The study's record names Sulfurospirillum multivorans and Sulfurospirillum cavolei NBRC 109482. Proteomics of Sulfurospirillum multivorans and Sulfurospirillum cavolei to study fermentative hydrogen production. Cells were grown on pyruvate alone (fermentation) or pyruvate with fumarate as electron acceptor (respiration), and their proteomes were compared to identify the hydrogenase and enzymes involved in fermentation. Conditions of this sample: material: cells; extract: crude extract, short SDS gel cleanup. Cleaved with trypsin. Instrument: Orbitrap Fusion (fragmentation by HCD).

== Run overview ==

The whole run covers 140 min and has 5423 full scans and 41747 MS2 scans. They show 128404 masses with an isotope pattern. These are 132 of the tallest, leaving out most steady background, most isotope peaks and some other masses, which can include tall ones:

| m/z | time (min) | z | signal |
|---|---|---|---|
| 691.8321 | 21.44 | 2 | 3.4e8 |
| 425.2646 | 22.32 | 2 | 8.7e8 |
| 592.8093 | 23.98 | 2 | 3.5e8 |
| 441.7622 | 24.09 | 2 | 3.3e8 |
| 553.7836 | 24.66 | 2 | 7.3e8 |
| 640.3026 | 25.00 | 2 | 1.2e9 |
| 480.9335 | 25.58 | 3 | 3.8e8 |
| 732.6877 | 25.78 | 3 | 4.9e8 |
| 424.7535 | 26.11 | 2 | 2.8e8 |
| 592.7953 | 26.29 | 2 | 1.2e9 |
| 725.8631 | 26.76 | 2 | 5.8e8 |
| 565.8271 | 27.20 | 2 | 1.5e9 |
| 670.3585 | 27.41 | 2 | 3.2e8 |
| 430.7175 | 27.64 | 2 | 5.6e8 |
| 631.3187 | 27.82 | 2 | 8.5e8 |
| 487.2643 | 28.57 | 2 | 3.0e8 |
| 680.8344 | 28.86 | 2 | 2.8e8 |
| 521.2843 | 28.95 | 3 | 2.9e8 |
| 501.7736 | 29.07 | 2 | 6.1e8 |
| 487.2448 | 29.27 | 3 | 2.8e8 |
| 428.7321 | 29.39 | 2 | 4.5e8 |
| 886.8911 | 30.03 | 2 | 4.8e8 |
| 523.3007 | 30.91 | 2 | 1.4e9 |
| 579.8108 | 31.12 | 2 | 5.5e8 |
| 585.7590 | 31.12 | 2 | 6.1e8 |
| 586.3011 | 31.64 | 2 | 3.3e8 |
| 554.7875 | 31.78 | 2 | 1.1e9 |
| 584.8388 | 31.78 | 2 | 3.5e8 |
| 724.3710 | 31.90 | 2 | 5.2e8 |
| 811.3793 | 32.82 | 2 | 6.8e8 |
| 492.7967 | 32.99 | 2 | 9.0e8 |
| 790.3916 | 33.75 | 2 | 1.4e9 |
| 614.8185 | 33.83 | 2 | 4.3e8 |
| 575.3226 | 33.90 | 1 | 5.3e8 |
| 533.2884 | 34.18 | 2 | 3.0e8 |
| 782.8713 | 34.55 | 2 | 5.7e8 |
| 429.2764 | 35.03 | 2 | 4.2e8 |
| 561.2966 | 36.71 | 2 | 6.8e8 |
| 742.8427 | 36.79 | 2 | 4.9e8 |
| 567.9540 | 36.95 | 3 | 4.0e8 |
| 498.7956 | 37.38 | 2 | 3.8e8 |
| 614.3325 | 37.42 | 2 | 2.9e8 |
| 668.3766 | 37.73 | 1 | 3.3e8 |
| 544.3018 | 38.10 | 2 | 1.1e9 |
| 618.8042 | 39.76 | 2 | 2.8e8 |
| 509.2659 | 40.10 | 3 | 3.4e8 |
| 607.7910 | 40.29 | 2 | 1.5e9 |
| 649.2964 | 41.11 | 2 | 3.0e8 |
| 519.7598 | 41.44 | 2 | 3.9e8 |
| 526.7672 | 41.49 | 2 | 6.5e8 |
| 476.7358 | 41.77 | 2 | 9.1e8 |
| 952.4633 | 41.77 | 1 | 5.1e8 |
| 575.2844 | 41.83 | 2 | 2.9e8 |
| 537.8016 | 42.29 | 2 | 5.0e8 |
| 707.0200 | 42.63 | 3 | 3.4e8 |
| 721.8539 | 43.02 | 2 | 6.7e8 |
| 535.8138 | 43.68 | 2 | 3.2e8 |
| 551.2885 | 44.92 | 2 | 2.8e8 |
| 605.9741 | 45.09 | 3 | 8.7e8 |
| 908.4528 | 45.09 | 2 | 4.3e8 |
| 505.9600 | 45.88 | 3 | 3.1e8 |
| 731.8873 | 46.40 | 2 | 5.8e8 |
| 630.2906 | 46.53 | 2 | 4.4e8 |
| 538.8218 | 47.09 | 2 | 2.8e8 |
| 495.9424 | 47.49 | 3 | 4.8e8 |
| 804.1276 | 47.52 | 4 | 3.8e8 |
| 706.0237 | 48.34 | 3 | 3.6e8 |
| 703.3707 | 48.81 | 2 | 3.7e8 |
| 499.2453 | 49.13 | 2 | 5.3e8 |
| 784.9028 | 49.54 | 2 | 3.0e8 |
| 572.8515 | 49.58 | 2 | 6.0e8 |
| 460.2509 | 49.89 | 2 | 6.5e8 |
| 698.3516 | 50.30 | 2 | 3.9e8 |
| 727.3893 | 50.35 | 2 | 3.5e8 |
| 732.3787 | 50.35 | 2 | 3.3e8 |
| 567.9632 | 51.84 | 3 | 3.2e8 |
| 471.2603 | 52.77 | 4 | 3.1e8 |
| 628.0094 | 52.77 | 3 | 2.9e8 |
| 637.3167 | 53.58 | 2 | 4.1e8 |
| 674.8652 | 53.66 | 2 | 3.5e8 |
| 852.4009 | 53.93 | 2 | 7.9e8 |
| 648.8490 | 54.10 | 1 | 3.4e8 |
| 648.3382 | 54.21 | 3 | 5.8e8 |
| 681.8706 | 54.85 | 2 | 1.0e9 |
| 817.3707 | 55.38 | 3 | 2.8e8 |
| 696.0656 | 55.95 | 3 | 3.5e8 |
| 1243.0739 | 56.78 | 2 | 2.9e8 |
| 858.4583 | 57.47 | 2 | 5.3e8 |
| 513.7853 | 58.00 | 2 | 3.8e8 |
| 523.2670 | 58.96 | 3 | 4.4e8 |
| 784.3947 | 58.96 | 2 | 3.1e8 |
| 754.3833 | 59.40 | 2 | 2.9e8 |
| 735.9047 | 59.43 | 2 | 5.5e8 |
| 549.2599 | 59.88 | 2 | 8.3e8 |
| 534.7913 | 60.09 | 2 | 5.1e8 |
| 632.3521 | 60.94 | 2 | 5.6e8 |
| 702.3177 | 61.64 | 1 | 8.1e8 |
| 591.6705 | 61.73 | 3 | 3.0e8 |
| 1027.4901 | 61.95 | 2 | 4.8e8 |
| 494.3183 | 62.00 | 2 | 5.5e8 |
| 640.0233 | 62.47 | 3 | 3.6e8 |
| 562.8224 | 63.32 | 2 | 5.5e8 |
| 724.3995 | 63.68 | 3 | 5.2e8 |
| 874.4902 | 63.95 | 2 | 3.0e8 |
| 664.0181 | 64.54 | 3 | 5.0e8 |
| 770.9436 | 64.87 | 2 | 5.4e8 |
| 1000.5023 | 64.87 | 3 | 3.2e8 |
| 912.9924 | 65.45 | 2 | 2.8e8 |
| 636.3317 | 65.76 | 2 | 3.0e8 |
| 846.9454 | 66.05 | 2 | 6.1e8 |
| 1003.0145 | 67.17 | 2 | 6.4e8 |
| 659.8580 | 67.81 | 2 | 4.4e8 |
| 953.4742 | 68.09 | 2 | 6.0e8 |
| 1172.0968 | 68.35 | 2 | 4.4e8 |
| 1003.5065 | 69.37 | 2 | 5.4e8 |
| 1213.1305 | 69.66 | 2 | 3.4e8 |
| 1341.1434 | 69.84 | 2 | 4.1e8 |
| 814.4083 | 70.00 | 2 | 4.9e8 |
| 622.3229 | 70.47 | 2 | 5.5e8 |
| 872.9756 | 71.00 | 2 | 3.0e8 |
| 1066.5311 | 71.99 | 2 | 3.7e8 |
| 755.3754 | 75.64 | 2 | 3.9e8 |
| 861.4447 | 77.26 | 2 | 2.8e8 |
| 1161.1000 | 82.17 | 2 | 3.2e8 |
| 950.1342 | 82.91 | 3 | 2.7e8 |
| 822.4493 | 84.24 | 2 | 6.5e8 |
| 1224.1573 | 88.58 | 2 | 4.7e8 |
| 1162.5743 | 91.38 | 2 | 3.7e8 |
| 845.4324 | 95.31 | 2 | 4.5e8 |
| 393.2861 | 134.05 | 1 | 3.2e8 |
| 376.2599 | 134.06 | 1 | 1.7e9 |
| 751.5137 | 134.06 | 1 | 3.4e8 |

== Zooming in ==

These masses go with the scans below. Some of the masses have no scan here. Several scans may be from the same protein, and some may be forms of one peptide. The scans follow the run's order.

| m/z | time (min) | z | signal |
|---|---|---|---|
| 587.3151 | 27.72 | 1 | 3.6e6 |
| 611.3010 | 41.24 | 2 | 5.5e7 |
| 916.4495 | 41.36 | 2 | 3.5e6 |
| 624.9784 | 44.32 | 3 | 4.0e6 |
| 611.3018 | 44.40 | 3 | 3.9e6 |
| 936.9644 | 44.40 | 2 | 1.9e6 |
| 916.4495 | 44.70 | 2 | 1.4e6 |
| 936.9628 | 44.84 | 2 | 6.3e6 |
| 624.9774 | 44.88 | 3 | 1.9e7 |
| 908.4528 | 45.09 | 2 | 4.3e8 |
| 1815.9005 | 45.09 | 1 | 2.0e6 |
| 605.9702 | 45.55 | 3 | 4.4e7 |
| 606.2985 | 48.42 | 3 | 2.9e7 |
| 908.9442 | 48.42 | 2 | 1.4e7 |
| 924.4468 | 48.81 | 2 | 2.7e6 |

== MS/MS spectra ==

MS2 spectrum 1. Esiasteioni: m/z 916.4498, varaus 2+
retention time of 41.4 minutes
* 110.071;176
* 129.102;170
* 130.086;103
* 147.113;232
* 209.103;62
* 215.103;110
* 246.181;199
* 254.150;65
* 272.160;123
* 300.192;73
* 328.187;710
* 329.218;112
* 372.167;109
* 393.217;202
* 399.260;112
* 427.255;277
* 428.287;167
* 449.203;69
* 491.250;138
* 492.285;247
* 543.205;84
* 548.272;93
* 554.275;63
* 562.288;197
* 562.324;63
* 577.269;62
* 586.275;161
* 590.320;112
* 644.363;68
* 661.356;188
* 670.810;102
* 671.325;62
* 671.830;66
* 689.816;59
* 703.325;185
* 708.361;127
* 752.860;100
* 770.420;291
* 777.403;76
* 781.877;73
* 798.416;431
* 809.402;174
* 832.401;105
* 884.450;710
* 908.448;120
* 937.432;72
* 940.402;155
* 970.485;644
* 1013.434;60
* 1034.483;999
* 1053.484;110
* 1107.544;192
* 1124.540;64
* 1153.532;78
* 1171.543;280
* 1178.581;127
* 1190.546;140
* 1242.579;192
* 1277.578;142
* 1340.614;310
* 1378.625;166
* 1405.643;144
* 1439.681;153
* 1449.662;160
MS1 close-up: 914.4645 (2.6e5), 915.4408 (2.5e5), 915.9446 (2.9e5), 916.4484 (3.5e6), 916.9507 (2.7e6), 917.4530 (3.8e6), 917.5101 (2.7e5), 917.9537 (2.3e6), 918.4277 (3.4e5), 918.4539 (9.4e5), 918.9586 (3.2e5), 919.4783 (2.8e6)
Likeliest peptide: VDIVYAHPNDTDVM[Oxidation]VK, probability 99%
Labelled peaks: y1 (147.113), y2 (246.181), y3 (393.217), y4 (492.285), y6 (708.361), y8 (937.432), y9 (1034.483), y10 (1171.543), y10²⁺ (586.275), y11 (1242.579), y12 (1405.643), y12²⁺ (703.325), y13²⁺ (752.860), y14²⁺ (809.402), b2 (215.103), b3 (328.187), b4 (427.255), b5 (590.320), b6 (661.356), b7 (798.416), b10 (1124.540), b12 (1340.614), b12²⁺ (670.810), b13 (1439.681), y1-H2O (129.102), y1-NH3 (130.086), y3-CH4SO (329.218), y4-CH4SO (428.287), y6-CH4SO (644.363), y9-CH4SO (970.485), y10-CH4SO (1107.544), y10-H2O (1153.532), y10-CH4SO²⁺ (554.275), y10-H2O²⁺ (577.269), y11-CH4SO (1178.581), y12-CH4SO²⁺ (671.325), y14-CH4SO²⁺ (777.403), a3 (300.192), a4 (399.260), a5 (562.324), a7 (770.420), precursor-CH4SO²⁺ (884.450), internal AH (209.103), internal YAH (372.167), internal DIVY (491.250), internal PNDTD (543.205), imm H (110.071), y12-CH4SO²⁺ 13C (671.830)

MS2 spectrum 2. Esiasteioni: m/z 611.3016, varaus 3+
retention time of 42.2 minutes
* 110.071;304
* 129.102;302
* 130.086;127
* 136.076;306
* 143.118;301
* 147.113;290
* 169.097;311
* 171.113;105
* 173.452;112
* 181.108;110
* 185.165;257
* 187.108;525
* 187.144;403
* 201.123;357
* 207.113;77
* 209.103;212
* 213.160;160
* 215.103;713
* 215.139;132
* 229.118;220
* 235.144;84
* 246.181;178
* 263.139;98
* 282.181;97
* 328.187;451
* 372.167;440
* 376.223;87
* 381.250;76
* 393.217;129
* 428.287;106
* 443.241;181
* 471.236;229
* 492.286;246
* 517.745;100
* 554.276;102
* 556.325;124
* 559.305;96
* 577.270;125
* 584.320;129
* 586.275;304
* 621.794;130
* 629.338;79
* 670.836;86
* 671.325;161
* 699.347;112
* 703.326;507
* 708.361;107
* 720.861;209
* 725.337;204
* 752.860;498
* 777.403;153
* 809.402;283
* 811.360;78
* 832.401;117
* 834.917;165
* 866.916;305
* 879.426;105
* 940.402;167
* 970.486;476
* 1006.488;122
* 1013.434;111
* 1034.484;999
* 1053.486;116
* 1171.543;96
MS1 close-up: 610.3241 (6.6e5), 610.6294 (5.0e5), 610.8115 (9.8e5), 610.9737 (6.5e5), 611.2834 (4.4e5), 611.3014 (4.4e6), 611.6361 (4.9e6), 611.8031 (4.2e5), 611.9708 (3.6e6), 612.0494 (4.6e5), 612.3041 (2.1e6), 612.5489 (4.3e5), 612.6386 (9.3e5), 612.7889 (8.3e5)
Same neutral mass as scan 1, in a different charge state. Shared peaks include that scan's y4, y6, y9, y10, y10²⁺, y12²⁺, y13²⁺ and y14²⁺.
Likeliest peptide: VDIVYAHPNDTDVM[Oxidation]VK, probability 99%
Labelled peaks: y1 (147.113), y2 (246.181), y3 (393.217), y4 (492.286), y6 (708.361), y9 (1034.484), y9²⁺ (517.745), y10 (1171.543), y10²⁺ (586.275), y11²⁺ (621.794), y12²⁺ (703.326), y13²⁺ (752.860), y14²⁺ (809.402), y15²⁺ (866.916), b2 (215.103), b3 (328.187), y1-H2O (129.102), y1-NH3 (130.086), y4-CH4SO (428.287), y9-CH4SO (970.486), y10-CH4SO²⁺ (554.276), y10-H2O²⁺ (577.270), y12-CH4SO²⁺ (671.325), y13-CH4SO²⁺ (720.861), y14-CH4SO²⁺ (777.403), y15-CH4SO²⁺ (834.917), a2 (187.108), internal AH-CO (181.108), internal IV-CO (185.165), internal DI-CO (201.123), internal AH (209.103), internal IV (213.160), internal DI (229.118), internal VY-CO (235.144), internal VY (263.139), internal YAH (372.167), internal IVY (376.223), internal VYAH (471.236), imm H (110.071), imm Y (136.076)

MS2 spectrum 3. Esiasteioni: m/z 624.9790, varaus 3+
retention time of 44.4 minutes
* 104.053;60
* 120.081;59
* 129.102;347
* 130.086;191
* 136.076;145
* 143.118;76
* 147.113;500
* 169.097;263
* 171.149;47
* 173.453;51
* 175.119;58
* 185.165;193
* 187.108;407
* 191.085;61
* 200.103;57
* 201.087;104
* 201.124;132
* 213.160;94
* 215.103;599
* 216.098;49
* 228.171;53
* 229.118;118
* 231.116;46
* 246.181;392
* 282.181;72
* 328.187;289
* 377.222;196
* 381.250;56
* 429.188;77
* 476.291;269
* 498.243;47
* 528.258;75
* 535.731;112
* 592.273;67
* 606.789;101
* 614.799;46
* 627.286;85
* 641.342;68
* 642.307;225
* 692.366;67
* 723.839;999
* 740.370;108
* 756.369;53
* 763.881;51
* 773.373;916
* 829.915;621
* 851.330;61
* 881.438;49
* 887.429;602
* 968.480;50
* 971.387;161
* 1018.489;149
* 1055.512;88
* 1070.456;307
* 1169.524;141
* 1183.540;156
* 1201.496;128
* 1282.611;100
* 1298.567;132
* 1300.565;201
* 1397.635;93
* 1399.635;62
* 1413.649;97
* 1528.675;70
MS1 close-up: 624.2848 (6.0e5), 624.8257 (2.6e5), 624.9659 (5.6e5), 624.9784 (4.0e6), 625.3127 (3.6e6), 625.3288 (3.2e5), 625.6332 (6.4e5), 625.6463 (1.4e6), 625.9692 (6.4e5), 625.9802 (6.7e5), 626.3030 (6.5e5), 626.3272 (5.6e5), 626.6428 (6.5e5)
Against scan 1, the neutral mass is about 41.03 Da heavier. Recurring here: that scan's b2, b3, y1 and y2. Moved by the same mass, divided by the ion's charge: scan 1's y10²⁺ to 606.789, y12²⁺ to 723.839, y13²⁺ to 773.373, y14²⁺ to 829.915.
Likeliest peptide: VDIVYAH[Carbamidomethyl]PNDTDVMVK, probability 90%
Labelled peaks: y1 (147.113), y2 (246.181), y3 (377.222), y4 (476.291), y6 (692.366), y9 (1018.489), y10²⁺ (606.789), y11²⁺ (642.307), y12²⁺ (723.839), y13²⁺ (773.373), y14²⁺ (829.915), y15²⁺ (887.429), b2 (215.103), b3 (328.187), b11 (1282.611), b12 (1397.635), y1-H2O (129.102), y1-NH3 (130.086), y2-H2O (228.171), a2 (187.108), internal IV-CO (185.165), internal DI-CO (201.124), internal IV (213.160), internal DI (229.118), internal VM (231.116), internal YAH[Carbamidomethyl] (429.188), internal VYAH[Carbamidomethyl] (528.258), imm M (104.053), imm Y (136.076)

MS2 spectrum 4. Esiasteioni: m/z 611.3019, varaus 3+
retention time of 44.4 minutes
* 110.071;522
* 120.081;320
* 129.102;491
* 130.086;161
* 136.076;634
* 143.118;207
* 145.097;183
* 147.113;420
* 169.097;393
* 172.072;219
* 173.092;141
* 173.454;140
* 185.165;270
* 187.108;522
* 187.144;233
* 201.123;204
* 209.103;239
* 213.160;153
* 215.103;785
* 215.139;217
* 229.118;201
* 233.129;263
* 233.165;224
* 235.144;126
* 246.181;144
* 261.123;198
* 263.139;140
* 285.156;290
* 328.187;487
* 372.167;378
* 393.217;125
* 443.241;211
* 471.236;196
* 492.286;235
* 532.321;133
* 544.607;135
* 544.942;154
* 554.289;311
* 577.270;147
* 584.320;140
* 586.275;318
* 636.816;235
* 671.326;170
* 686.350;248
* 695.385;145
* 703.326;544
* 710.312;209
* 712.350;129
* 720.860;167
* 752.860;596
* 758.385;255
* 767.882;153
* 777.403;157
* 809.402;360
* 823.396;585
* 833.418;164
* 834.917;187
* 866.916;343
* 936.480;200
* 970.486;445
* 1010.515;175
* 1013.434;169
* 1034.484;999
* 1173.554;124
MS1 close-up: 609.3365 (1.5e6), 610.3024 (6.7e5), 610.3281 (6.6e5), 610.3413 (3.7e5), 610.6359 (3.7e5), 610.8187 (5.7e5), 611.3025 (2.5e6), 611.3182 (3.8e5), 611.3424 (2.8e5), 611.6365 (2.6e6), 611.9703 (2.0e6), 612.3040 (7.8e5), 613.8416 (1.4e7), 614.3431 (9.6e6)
The same precursor as scan 2, but 2 min later. Shared peaks include that scan's y3, y4, y9, y10²⁺, y12²⁺, y13²⁺, y14²⁺ and y15²⁺.
Likeliest peptide: VDIVYAHPNDTDVM[Oxidation]VK, probability 99%
Labelled peaks: y1 (147.113), y2 (246.181), y3 (393.217), y4 (492.286), y7 (823.396), y9 (1034.484), y10²⁺ (586.275), y12²⁺ (703.326), y13²⁺ (752.860), y14²⁺ (809.402), y15²⁺ (866.916), b2 (215.103), b3 (328.187), y1-H2O (129.102), y1-NH3 (130.086), y9-CH4SO (970.486), y10-H2O²⁺ (577.270), y12-CH4SO²⁺ (671.326), y13-CH4SO²⁺ (720.860), y14-CH4SO²⁺ (777.403), y15-CH4SO²⁺ (834.917), a2 (187.108), internal IV-CO (185.165), internal DI-CO (201.123), internal AH (209.103), internal IV (213.160), internal DI (229.118), internal VY-CO (235.144), internal VY (263.139), internal YAH (372.167), internal VYAH (471.236), imm H (110.071), imm Y (136.076)

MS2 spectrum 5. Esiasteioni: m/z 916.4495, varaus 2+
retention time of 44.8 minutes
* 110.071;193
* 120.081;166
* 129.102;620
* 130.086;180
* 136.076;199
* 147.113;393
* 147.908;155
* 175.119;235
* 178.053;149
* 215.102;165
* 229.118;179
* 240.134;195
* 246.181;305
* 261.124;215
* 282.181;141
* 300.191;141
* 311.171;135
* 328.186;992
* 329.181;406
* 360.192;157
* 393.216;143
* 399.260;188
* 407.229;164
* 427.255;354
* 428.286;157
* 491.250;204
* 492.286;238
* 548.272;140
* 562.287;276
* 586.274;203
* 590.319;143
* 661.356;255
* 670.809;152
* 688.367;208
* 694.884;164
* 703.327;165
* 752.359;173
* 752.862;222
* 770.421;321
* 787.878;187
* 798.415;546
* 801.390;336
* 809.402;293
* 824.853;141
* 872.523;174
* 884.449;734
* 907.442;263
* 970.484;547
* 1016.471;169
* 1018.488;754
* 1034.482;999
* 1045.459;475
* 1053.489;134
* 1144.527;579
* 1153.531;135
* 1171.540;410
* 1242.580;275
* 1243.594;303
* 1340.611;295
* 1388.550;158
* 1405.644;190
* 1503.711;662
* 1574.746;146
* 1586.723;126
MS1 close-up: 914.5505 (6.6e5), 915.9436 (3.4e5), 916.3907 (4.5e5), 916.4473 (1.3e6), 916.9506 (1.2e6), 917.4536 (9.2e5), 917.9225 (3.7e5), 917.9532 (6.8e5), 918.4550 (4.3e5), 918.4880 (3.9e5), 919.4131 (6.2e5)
The same neutral mass as scan 4, in a different charge state and at about the same time. Shared peaks include that scan's y2, y3, y4, y9, y10²⁺, y12²⁺, y13²⁺ and y14²⁺.
Likeliest peptide: VDIVYAHPNDTDVM[Oxidation]VK, probability 99%
Labelled peaks: y1 (147.113), y2 (246.181), y3 (393.216), y4 (492.286), y9 (1034.482), y10 (1171.540), y10²⁺ (586.274), y11 (1242.580), y12 (1405.644), y12²⁺ (703.327), y13²⁺ (752.862), y14²⁺ (809.402), b2 (215.102), b3 (328.186), b4 (427.255), b5 (590.319), b6 (661.356), b7 (798.415), b12 (1340.611), b12²⁺ (670.809), b14 (1586.723), y1-H2O (129.102), y1-NH3 (130.086), y4-CH4SO (428.286), y9-CH4SO (970.484), y9-H2O (1016.471), y10-H2O (1153.531), a3 (300.191), a4 (399.260), a7 (770.421), precursor-CH4SO²⁺ (884.449), precursor-H2O²⁺ (907.442), internal DI (229.118), internal DIVY (491.250), imm H (110.071), imm Y (136.076)

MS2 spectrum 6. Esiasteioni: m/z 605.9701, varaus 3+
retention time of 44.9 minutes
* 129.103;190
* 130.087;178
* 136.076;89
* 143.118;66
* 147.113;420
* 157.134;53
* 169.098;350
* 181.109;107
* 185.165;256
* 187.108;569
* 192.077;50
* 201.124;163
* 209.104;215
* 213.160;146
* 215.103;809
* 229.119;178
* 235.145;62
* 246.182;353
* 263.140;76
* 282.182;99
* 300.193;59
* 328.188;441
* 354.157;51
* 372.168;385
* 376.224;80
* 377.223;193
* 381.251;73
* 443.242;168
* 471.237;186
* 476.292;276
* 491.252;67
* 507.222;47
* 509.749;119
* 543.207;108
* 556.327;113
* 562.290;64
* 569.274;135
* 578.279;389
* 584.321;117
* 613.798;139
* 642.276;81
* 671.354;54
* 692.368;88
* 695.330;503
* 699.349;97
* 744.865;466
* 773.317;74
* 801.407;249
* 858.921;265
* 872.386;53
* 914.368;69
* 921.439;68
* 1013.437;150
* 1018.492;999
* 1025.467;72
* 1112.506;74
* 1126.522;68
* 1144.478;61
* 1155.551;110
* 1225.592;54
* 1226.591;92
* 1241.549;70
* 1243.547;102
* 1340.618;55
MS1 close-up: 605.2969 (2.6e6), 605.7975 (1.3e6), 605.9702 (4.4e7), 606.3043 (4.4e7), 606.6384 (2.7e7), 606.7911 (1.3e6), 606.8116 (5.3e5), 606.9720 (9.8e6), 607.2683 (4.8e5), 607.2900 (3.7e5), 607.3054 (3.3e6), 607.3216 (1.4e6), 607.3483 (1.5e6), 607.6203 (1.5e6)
Relative to scan 3, the neutral mass is about 57.03 Da lighter. The peaks in common include that scan's b2, b3, y1, y2, y3, y4, y6 and y9. Shifted by that mass, divided by the ion's charge: that scan's b11 to 1225.592, b12 to 1340.618, y10²⁺ to 578.279, y11²⁺ to 613.798, y12²⁺ to 695.330.
Likeliest peptide: VDIVYAHPNDTDVMVK, probability 99%
Labelled peaks: y1 (147.113), y2 (246.182), y3 (377.223), y4 (476.292), y6 (692.368), y8 (921.439), y9 (1018.492), y9²⁺ (509.749), y10 (1155.551), y10²⁺ (578.279), y11 (1226.591), y11²⁺ (613.798), y12²⁺ (695.330), y13²⁺ (744.865), y14²⁺ (801.407), y15²⁺ (858.921), b2 (215.103), b3 (328.188), b11 (1225.592), b12 (1340.618), y1-H2O (129.103), y1-NH3 (130.087), y10-H2O²⁺ (569.274), a2 (187.108), a3 (300.193), internal AH-CO (181.109), internal IV-CO (185.165), internal DI-CO (201.124), internal AH (209.104), internal IV (213.160), internal DI (229.119), internal VY-CO (235.145), internal VY (263.140), internal YAH (372.168), internal IVY (376.224), internal VYAH (471.237), internal DIVY (491.252), internal PNDTD (543.207), internal PNDTDV (642.276), imm Y (136.076)

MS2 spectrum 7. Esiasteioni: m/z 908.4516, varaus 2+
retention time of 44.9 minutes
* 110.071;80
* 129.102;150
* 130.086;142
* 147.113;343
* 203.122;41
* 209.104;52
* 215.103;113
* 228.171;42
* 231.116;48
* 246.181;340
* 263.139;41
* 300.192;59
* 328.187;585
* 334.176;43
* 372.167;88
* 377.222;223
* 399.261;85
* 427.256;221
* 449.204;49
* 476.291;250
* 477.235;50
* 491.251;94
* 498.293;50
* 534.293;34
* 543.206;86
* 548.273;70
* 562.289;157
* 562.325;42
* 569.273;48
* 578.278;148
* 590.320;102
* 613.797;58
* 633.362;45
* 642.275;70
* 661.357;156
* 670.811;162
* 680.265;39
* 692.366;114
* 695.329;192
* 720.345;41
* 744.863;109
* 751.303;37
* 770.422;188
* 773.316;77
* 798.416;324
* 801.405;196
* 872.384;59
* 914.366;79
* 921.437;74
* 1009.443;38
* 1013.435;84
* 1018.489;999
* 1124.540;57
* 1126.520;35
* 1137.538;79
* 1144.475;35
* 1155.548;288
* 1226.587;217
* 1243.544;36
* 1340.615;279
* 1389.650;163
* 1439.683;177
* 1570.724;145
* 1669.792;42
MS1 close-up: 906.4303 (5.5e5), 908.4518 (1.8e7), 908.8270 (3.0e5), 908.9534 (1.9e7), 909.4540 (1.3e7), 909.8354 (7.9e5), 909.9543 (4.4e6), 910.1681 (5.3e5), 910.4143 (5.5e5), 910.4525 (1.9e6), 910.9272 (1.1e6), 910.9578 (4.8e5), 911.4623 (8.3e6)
The same neutral mass as scan 6, in a different charge state and at about the same time. Recurring here: scan 6's y9, y10, y10²⁺, y11, y11²⁺, y12²⁺, y13²⁺ and y14²⁺.
Likeliest peptide: VDIVYAHPNDTDVMVK, probability 99%
Labelled peaks: y1 (147.113), y2 (246.181), y3 (377.222), y4 (476.291), y6 (692.366), y8 (921.437), y9 (1018.489), y10 (1155.548), y10²⁺ (578.278), y11 (1226.587), y11²⁺ (613.797), y12 (1389.650), y12²⁺ (695.329), y13²⁺ (744.863), y14²⁺ (801.405), b2 (215.103), b3 (328.187), b4 (427.256), b5 (590.320), b6 (661.357), b7 (798.416), b10 (1124.540), b12 (1340.615), b12²⁺ (670.811), b13 (1439.683), b13²⁺ (720.345), b14 (1570.724), b15 (1669.792), y1-H2O (129.102), y1-NH3 (130.086), y2-H2O (228.171), y10-H2O (1137.538), y10-H2O²⁺ (569.273), a3 (300.192), a4 (399.261), a5 (562.325), a6 (633.362), a7 (770.422), internal VM-CO (203.122), internal AH (209.104), internal VM (231.116), internal VY (263.139), internal VYA (334.176), internal YAH (372.167), internal DIVY (491.251), internal PNDTD (543.206), internal PNDTDV (642.275), imm H (110.071)

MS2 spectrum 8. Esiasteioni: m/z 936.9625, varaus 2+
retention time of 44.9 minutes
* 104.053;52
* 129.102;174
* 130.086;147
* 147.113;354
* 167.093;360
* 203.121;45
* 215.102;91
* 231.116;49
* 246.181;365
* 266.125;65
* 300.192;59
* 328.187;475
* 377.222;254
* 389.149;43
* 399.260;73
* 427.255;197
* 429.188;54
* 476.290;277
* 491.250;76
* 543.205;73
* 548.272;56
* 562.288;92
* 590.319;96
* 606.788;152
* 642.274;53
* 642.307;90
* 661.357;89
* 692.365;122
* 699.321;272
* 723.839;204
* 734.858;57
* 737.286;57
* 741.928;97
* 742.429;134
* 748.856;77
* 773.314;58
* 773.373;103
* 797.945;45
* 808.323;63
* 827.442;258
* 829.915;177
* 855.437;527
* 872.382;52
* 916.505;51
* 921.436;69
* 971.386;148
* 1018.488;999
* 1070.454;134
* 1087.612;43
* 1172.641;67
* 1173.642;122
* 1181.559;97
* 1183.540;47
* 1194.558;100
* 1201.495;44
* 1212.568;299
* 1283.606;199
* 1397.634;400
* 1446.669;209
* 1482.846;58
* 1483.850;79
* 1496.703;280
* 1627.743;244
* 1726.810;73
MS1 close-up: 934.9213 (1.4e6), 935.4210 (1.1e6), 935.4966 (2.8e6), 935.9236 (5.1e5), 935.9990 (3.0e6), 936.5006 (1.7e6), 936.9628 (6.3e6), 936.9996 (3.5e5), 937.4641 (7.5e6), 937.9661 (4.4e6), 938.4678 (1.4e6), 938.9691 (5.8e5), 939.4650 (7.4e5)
The same neutral mass as scan 3, at another charge. Recurring here: scan 3's y4, y6, y9, y10²⁺, y11²⁺, y12²⁺, y13²⁺ and y14²⁺.
Likeliest peptide: VDIVYAH[Carbamidomethyl]PNDTDVMVK, probability 90%
Labelled peaks: y1 (147.113), y2 (246.181), y3 (377.222), y4 (476.290), y6 (692.365), y8 (921.436), y9 (1018.488), y10 (1212.568), y10²⁺ (606.788), y11 (1283.606), y11²⁺ (642.307), y12 (1446.669), y12²⁺ (723.839), y13²⁺ (773.373), y14²⁺ (829.915), b2 (215.102), b3 (328.187), b4 (427.255), b5 (590.319), b6 (661.357), b7 (855.437), b10 (1181.559), b12 (1397.634), b12²⁺ (699.321), b13 (1496.703), b13²⁺ (748.856), b14 (1627.743), b15 (1726.810), y1-H2O (129.102), y1-NH3 (130.086), y10-H2O (1194.558), a3 (300.192), a4 (399.260), a7 (827.442), internal VM-CO (203.121), internal VM (231.116), internal AH[Carbamidomethyl] (266.125), internal YAH[Carbamidomethyl] (429.188), internal DIVY (491.250), internal PNDTD (543.205), internal PNDTDV (642.274), imm M (104.053)

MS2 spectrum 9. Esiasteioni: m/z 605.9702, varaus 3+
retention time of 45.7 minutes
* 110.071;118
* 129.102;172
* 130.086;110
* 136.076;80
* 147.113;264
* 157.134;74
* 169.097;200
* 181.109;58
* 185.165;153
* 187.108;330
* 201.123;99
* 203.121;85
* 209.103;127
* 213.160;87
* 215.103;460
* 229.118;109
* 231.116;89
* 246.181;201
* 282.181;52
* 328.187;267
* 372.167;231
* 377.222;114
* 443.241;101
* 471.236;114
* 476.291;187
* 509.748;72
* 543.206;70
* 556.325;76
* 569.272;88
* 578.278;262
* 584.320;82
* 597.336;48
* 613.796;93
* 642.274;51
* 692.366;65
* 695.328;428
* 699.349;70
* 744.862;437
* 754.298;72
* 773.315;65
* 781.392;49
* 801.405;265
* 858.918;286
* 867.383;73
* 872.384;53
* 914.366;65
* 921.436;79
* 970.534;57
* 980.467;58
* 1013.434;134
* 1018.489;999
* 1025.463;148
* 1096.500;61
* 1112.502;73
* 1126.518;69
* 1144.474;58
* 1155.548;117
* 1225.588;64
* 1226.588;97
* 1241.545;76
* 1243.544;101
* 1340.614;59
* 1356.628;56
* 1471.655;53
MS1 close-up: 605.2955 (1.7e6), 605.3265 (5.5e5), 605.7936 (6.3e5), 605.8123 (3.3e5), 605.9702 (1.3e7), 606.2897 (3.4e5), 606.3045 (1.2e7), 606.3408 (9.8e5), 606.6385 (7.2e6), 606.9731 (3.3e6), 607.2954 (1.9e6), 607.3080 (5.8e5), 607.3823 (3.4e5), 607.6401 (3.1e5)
The same neutral mass as scan 7, at another charge. The peaks in common include that scan's y9, y10, y10²⁺, y11, y11²⁺, y12²⁺, y13²⁺ and y14²⁺.
Likeliest peptide: VDIVYAHPNDTDVMVK, probability 99%
Labelled peaks: y1 (147.113), y2 (246.181), y3 (377.222), y4 (476.291), y6 (692.366), y8 (921.436), y9 (1018.489), y9²⁺ (509.748), y10 (1155.548), y10²⁺ (578.278), y11 (1226.588), y11²⁺ (613.796), y12²⁺ (695.328), y13²⁺ (744.862), y14²⁺ (801.405), y15²⁺ (858.918), b2 (215.103), b3 (328.187), b11 (1225.588), b12 (1340.614), y1-H2O (129.102), y1-NH3 (130.086), y10-H2O²⁺ (569.272), a2 (187.108), internal AH-CO (181.109), internal IV-CO (185.165), internal DI-CO (201.123), internal VM-CO (203.121), internal AH (209.103), internal IV (213.160), internal DI (229.118), internal VM (231.116), internal YAH (372.167), internal VYAH (471.236), internal PNDTD (543.206), internal PNDTDV (642.274), imm H (110.071), imm Y (136.076)

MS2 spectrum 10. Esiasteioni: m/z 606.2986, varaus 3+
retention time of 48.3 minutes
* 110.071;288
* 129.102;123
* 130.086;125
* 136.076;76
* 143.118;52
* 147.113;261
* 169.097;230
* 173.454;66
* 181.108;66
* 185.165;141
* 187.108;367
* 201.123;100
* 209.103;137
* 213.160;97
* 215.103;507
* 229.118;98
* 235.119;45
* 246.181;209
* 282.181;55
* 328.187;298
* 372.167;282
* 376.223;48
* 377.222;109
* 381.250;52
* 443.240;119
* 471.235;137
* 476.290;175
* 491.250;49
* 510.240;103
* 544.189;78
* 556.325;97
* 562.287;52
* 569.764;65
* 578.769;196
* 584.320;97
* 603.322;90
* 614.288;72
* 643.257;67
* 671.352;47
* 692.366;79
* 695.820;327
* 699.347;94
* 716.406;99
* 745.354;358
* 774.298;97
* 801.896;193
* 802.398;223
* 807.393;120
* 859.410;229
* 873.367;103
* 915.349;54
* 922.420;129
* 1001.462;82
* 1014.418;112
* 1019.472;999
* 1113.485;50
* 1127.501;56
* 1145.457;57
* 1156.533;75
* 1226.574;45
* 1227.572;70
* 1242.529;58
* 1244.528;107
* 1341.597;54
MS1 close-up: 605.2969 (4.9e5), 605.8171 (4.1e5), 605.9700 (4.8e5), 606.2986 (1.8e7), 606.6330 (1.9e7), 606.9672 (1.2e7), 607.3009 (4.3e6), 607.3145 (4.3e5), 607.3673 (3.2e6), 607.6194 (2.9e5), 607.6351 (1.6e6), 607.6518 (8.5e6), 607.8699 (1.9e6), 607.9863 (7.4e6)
Relative to scan 9, this peptide measures about 0.99 Da heavier. Shared peaks include scan 9's b2, b3, y1, y2, y3, y4 and y6. Shifted by that mass, divided by the ion's charge: scan 9's b11 to 1226.574, b12 to 1341.597, y8 to 922.420, y9 to 1019.472, y9²⁺ to 510.240.
Likeliest peptide: VDIVYAHPN[Deamidated]DTDVMVK, probability 99%
Labelled peaks: y1 (147.113), y2 (246.181), y3 (377.222), y4 (476.290), y6 (692.366), y7 (807.393), y8 (922.420), y9 (1019.472), y9²⁺ (510.240), y10 (1156.533), y10²⁺ (578.769), y11 (1227.572), y11²⁺ (614.288), y12²⁺ (695.820), y13²⁺ (745.354), y14²⁺ (801.896), y15²⁺ (859.410), b2 (215.103), b3 (328.187), b11 (1226.574), b12 (1341.597), y1-H2O (129.102), y1-NH3 (130.086), y9-H2O (1001.462), y10-H2O²⁺ (569.764), a2 (187.108), internal AH-CO (181.108), internal IV-CO (185.165), internal DI-CO (201.123), internal AH (209.103), internal IV (213.160), internal DI (229.118), internal HP (235.119), internal YAH (372.167), internal IVY (376.223), internal VYAH (471.235), internal DIVY (491.250), internal PN[Deamidated]DTD (544.189), internal PN[Deamidated]DTDV (643.257), imm H (110.071), imm Y (136.076), y14²⁺ 13C (802.398)

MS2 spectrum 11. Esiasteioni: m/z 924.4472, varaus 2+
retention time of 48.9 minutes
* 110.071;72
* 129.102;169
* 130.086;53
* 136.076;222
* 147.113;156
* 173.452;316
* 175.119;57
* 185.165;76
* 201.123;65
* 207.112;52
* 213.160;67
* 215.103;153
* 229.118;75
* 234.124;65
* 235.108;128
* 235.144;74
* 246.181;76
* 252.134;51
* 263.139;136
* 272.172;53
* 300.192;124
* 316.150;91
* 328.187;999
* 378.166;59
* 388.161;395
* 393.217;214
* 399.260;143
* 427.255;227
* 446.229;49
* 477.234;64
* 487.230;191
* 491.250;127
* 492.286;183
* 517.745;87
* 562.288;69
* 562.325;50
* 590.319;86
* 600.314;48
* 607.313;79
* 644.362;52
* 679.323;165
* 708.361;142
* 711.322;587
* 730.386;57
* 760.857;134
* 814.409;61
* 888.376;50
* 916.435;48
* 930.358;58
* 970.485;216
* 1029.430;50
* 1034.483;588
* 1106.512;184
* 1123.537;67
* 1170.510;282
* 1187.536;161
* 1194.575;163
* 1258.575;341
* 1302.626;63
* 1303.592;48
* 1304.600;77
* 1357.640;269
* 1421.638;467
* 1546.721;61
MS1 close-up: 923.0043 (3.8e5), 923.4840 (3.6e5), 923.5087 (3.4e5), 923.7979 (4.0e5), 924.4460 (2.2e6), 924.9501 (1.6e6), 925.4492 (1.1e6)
Relative to scan 1, this peptide measures about 15.99 Da heavier. Recurring here: that scan's b4, b5, y1, y2, y3, y4, y6 and y9. Moved by the same mass, divided by the ion's charge: that scan's b7 to 814.409, y10 to 1187.536, y11 to 1258.575, y12 to 1421.638, y12²⁺ to 711.322.
Likeliest peptide: VDIVYAH[Oxidation]PNDTDVM[Oxidation]VK, probability 90%
Labelled peaks: y1 (147.113), y2 (246.181), y3 (393.217), y4 (492.286), y5 (607.313), y6 (708.361), y9 (1034.483), y9²⁺ (517.745), y10 (1187.536), y11 (1258.575), y12 (1421.638), y12²⁺ (711.322), y13²⁺ (760.857), b2 (215.103), b3 (328.187), b4 (427.255), b5 (590.319), b7 (814.409), y1-H2O (129.102), y1-NH3 (130.086), y6-CH4SO (644.362), y9-CH4SO (970.485), y10-CH4SO (1123.537), y10-NH3 (1170.510), y11-CH4SO (1194.575), y12-CH4SO (1357.640), y12-CH4SO²⁺ (679.323), a3 (300.192), a4 (399.260), a5 (562.325), internal IV-CO (185.165), internal DI-CO (201.123), internal YA-CO (207.112), internal IV (213.160), internal DI (229.118), internal YA (235.108), internal VY-CO (235.144), internal VY (263.139), internal TDV (316.150), internal YAH[Oxidation] (388.161), internal VYAH[Oxidation] (487.230), internal DIVY (491.250), imm H (110.071), imm Y (136.076)

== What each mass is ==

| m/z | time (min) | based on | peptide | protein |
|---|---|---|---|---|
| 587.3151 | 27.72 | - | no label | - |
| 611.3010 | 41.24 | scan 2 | VDIVYAHPNDTDVM[Oxidation]VK | ansA |
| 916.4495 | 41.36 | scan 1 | VDIVYAHPNDTDVM[Oxidation]VK | ansA |
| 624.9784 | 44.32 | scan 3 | VDIVYAH[Carbamidomethyl]PNDTDVMVK | ansA |
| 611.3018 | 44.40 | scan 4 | VDIVYAHPNDTDVM[Oxidation]VK | ansA |
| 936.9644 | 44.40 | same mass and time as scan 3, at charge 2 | VDIVYAH[Carbamidomethyl]PNDTDVMVK | ansA |
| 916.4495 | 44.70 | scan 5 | VDIVYAHPNDTDVM[Oxidation]VK | ansA |
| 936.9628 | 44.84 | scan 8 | VDIVYAH[Carbamidomethyl]PNDTDVMVK | ansA |
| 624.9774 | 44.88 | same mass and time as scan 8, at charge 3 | VDIVYAH[Carbamidomethyl]PNDTDVMVK | ansA |
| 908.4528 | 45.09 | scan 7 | VDIVYAHPNDTDVMVK | ansA |
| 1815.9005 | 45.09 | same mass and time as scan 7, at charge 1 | VDIVYAHPNDTDVMVK | ansA |
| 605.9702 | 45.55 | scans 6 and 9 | VDIVYAHPNDTDVMVK | ansA |
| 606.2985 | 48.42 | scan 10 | VDIVYAHPN[Deamidated]DTDVMVK | ansA |
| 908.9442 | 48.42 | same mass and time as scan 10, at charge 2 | VDIVYAHPN[Deamidated]DTDVMVK | ansA |
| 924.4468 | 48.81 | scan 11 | VDIVYAH[Oxidation]PNDTDVM[Oxidation]VK | ansA |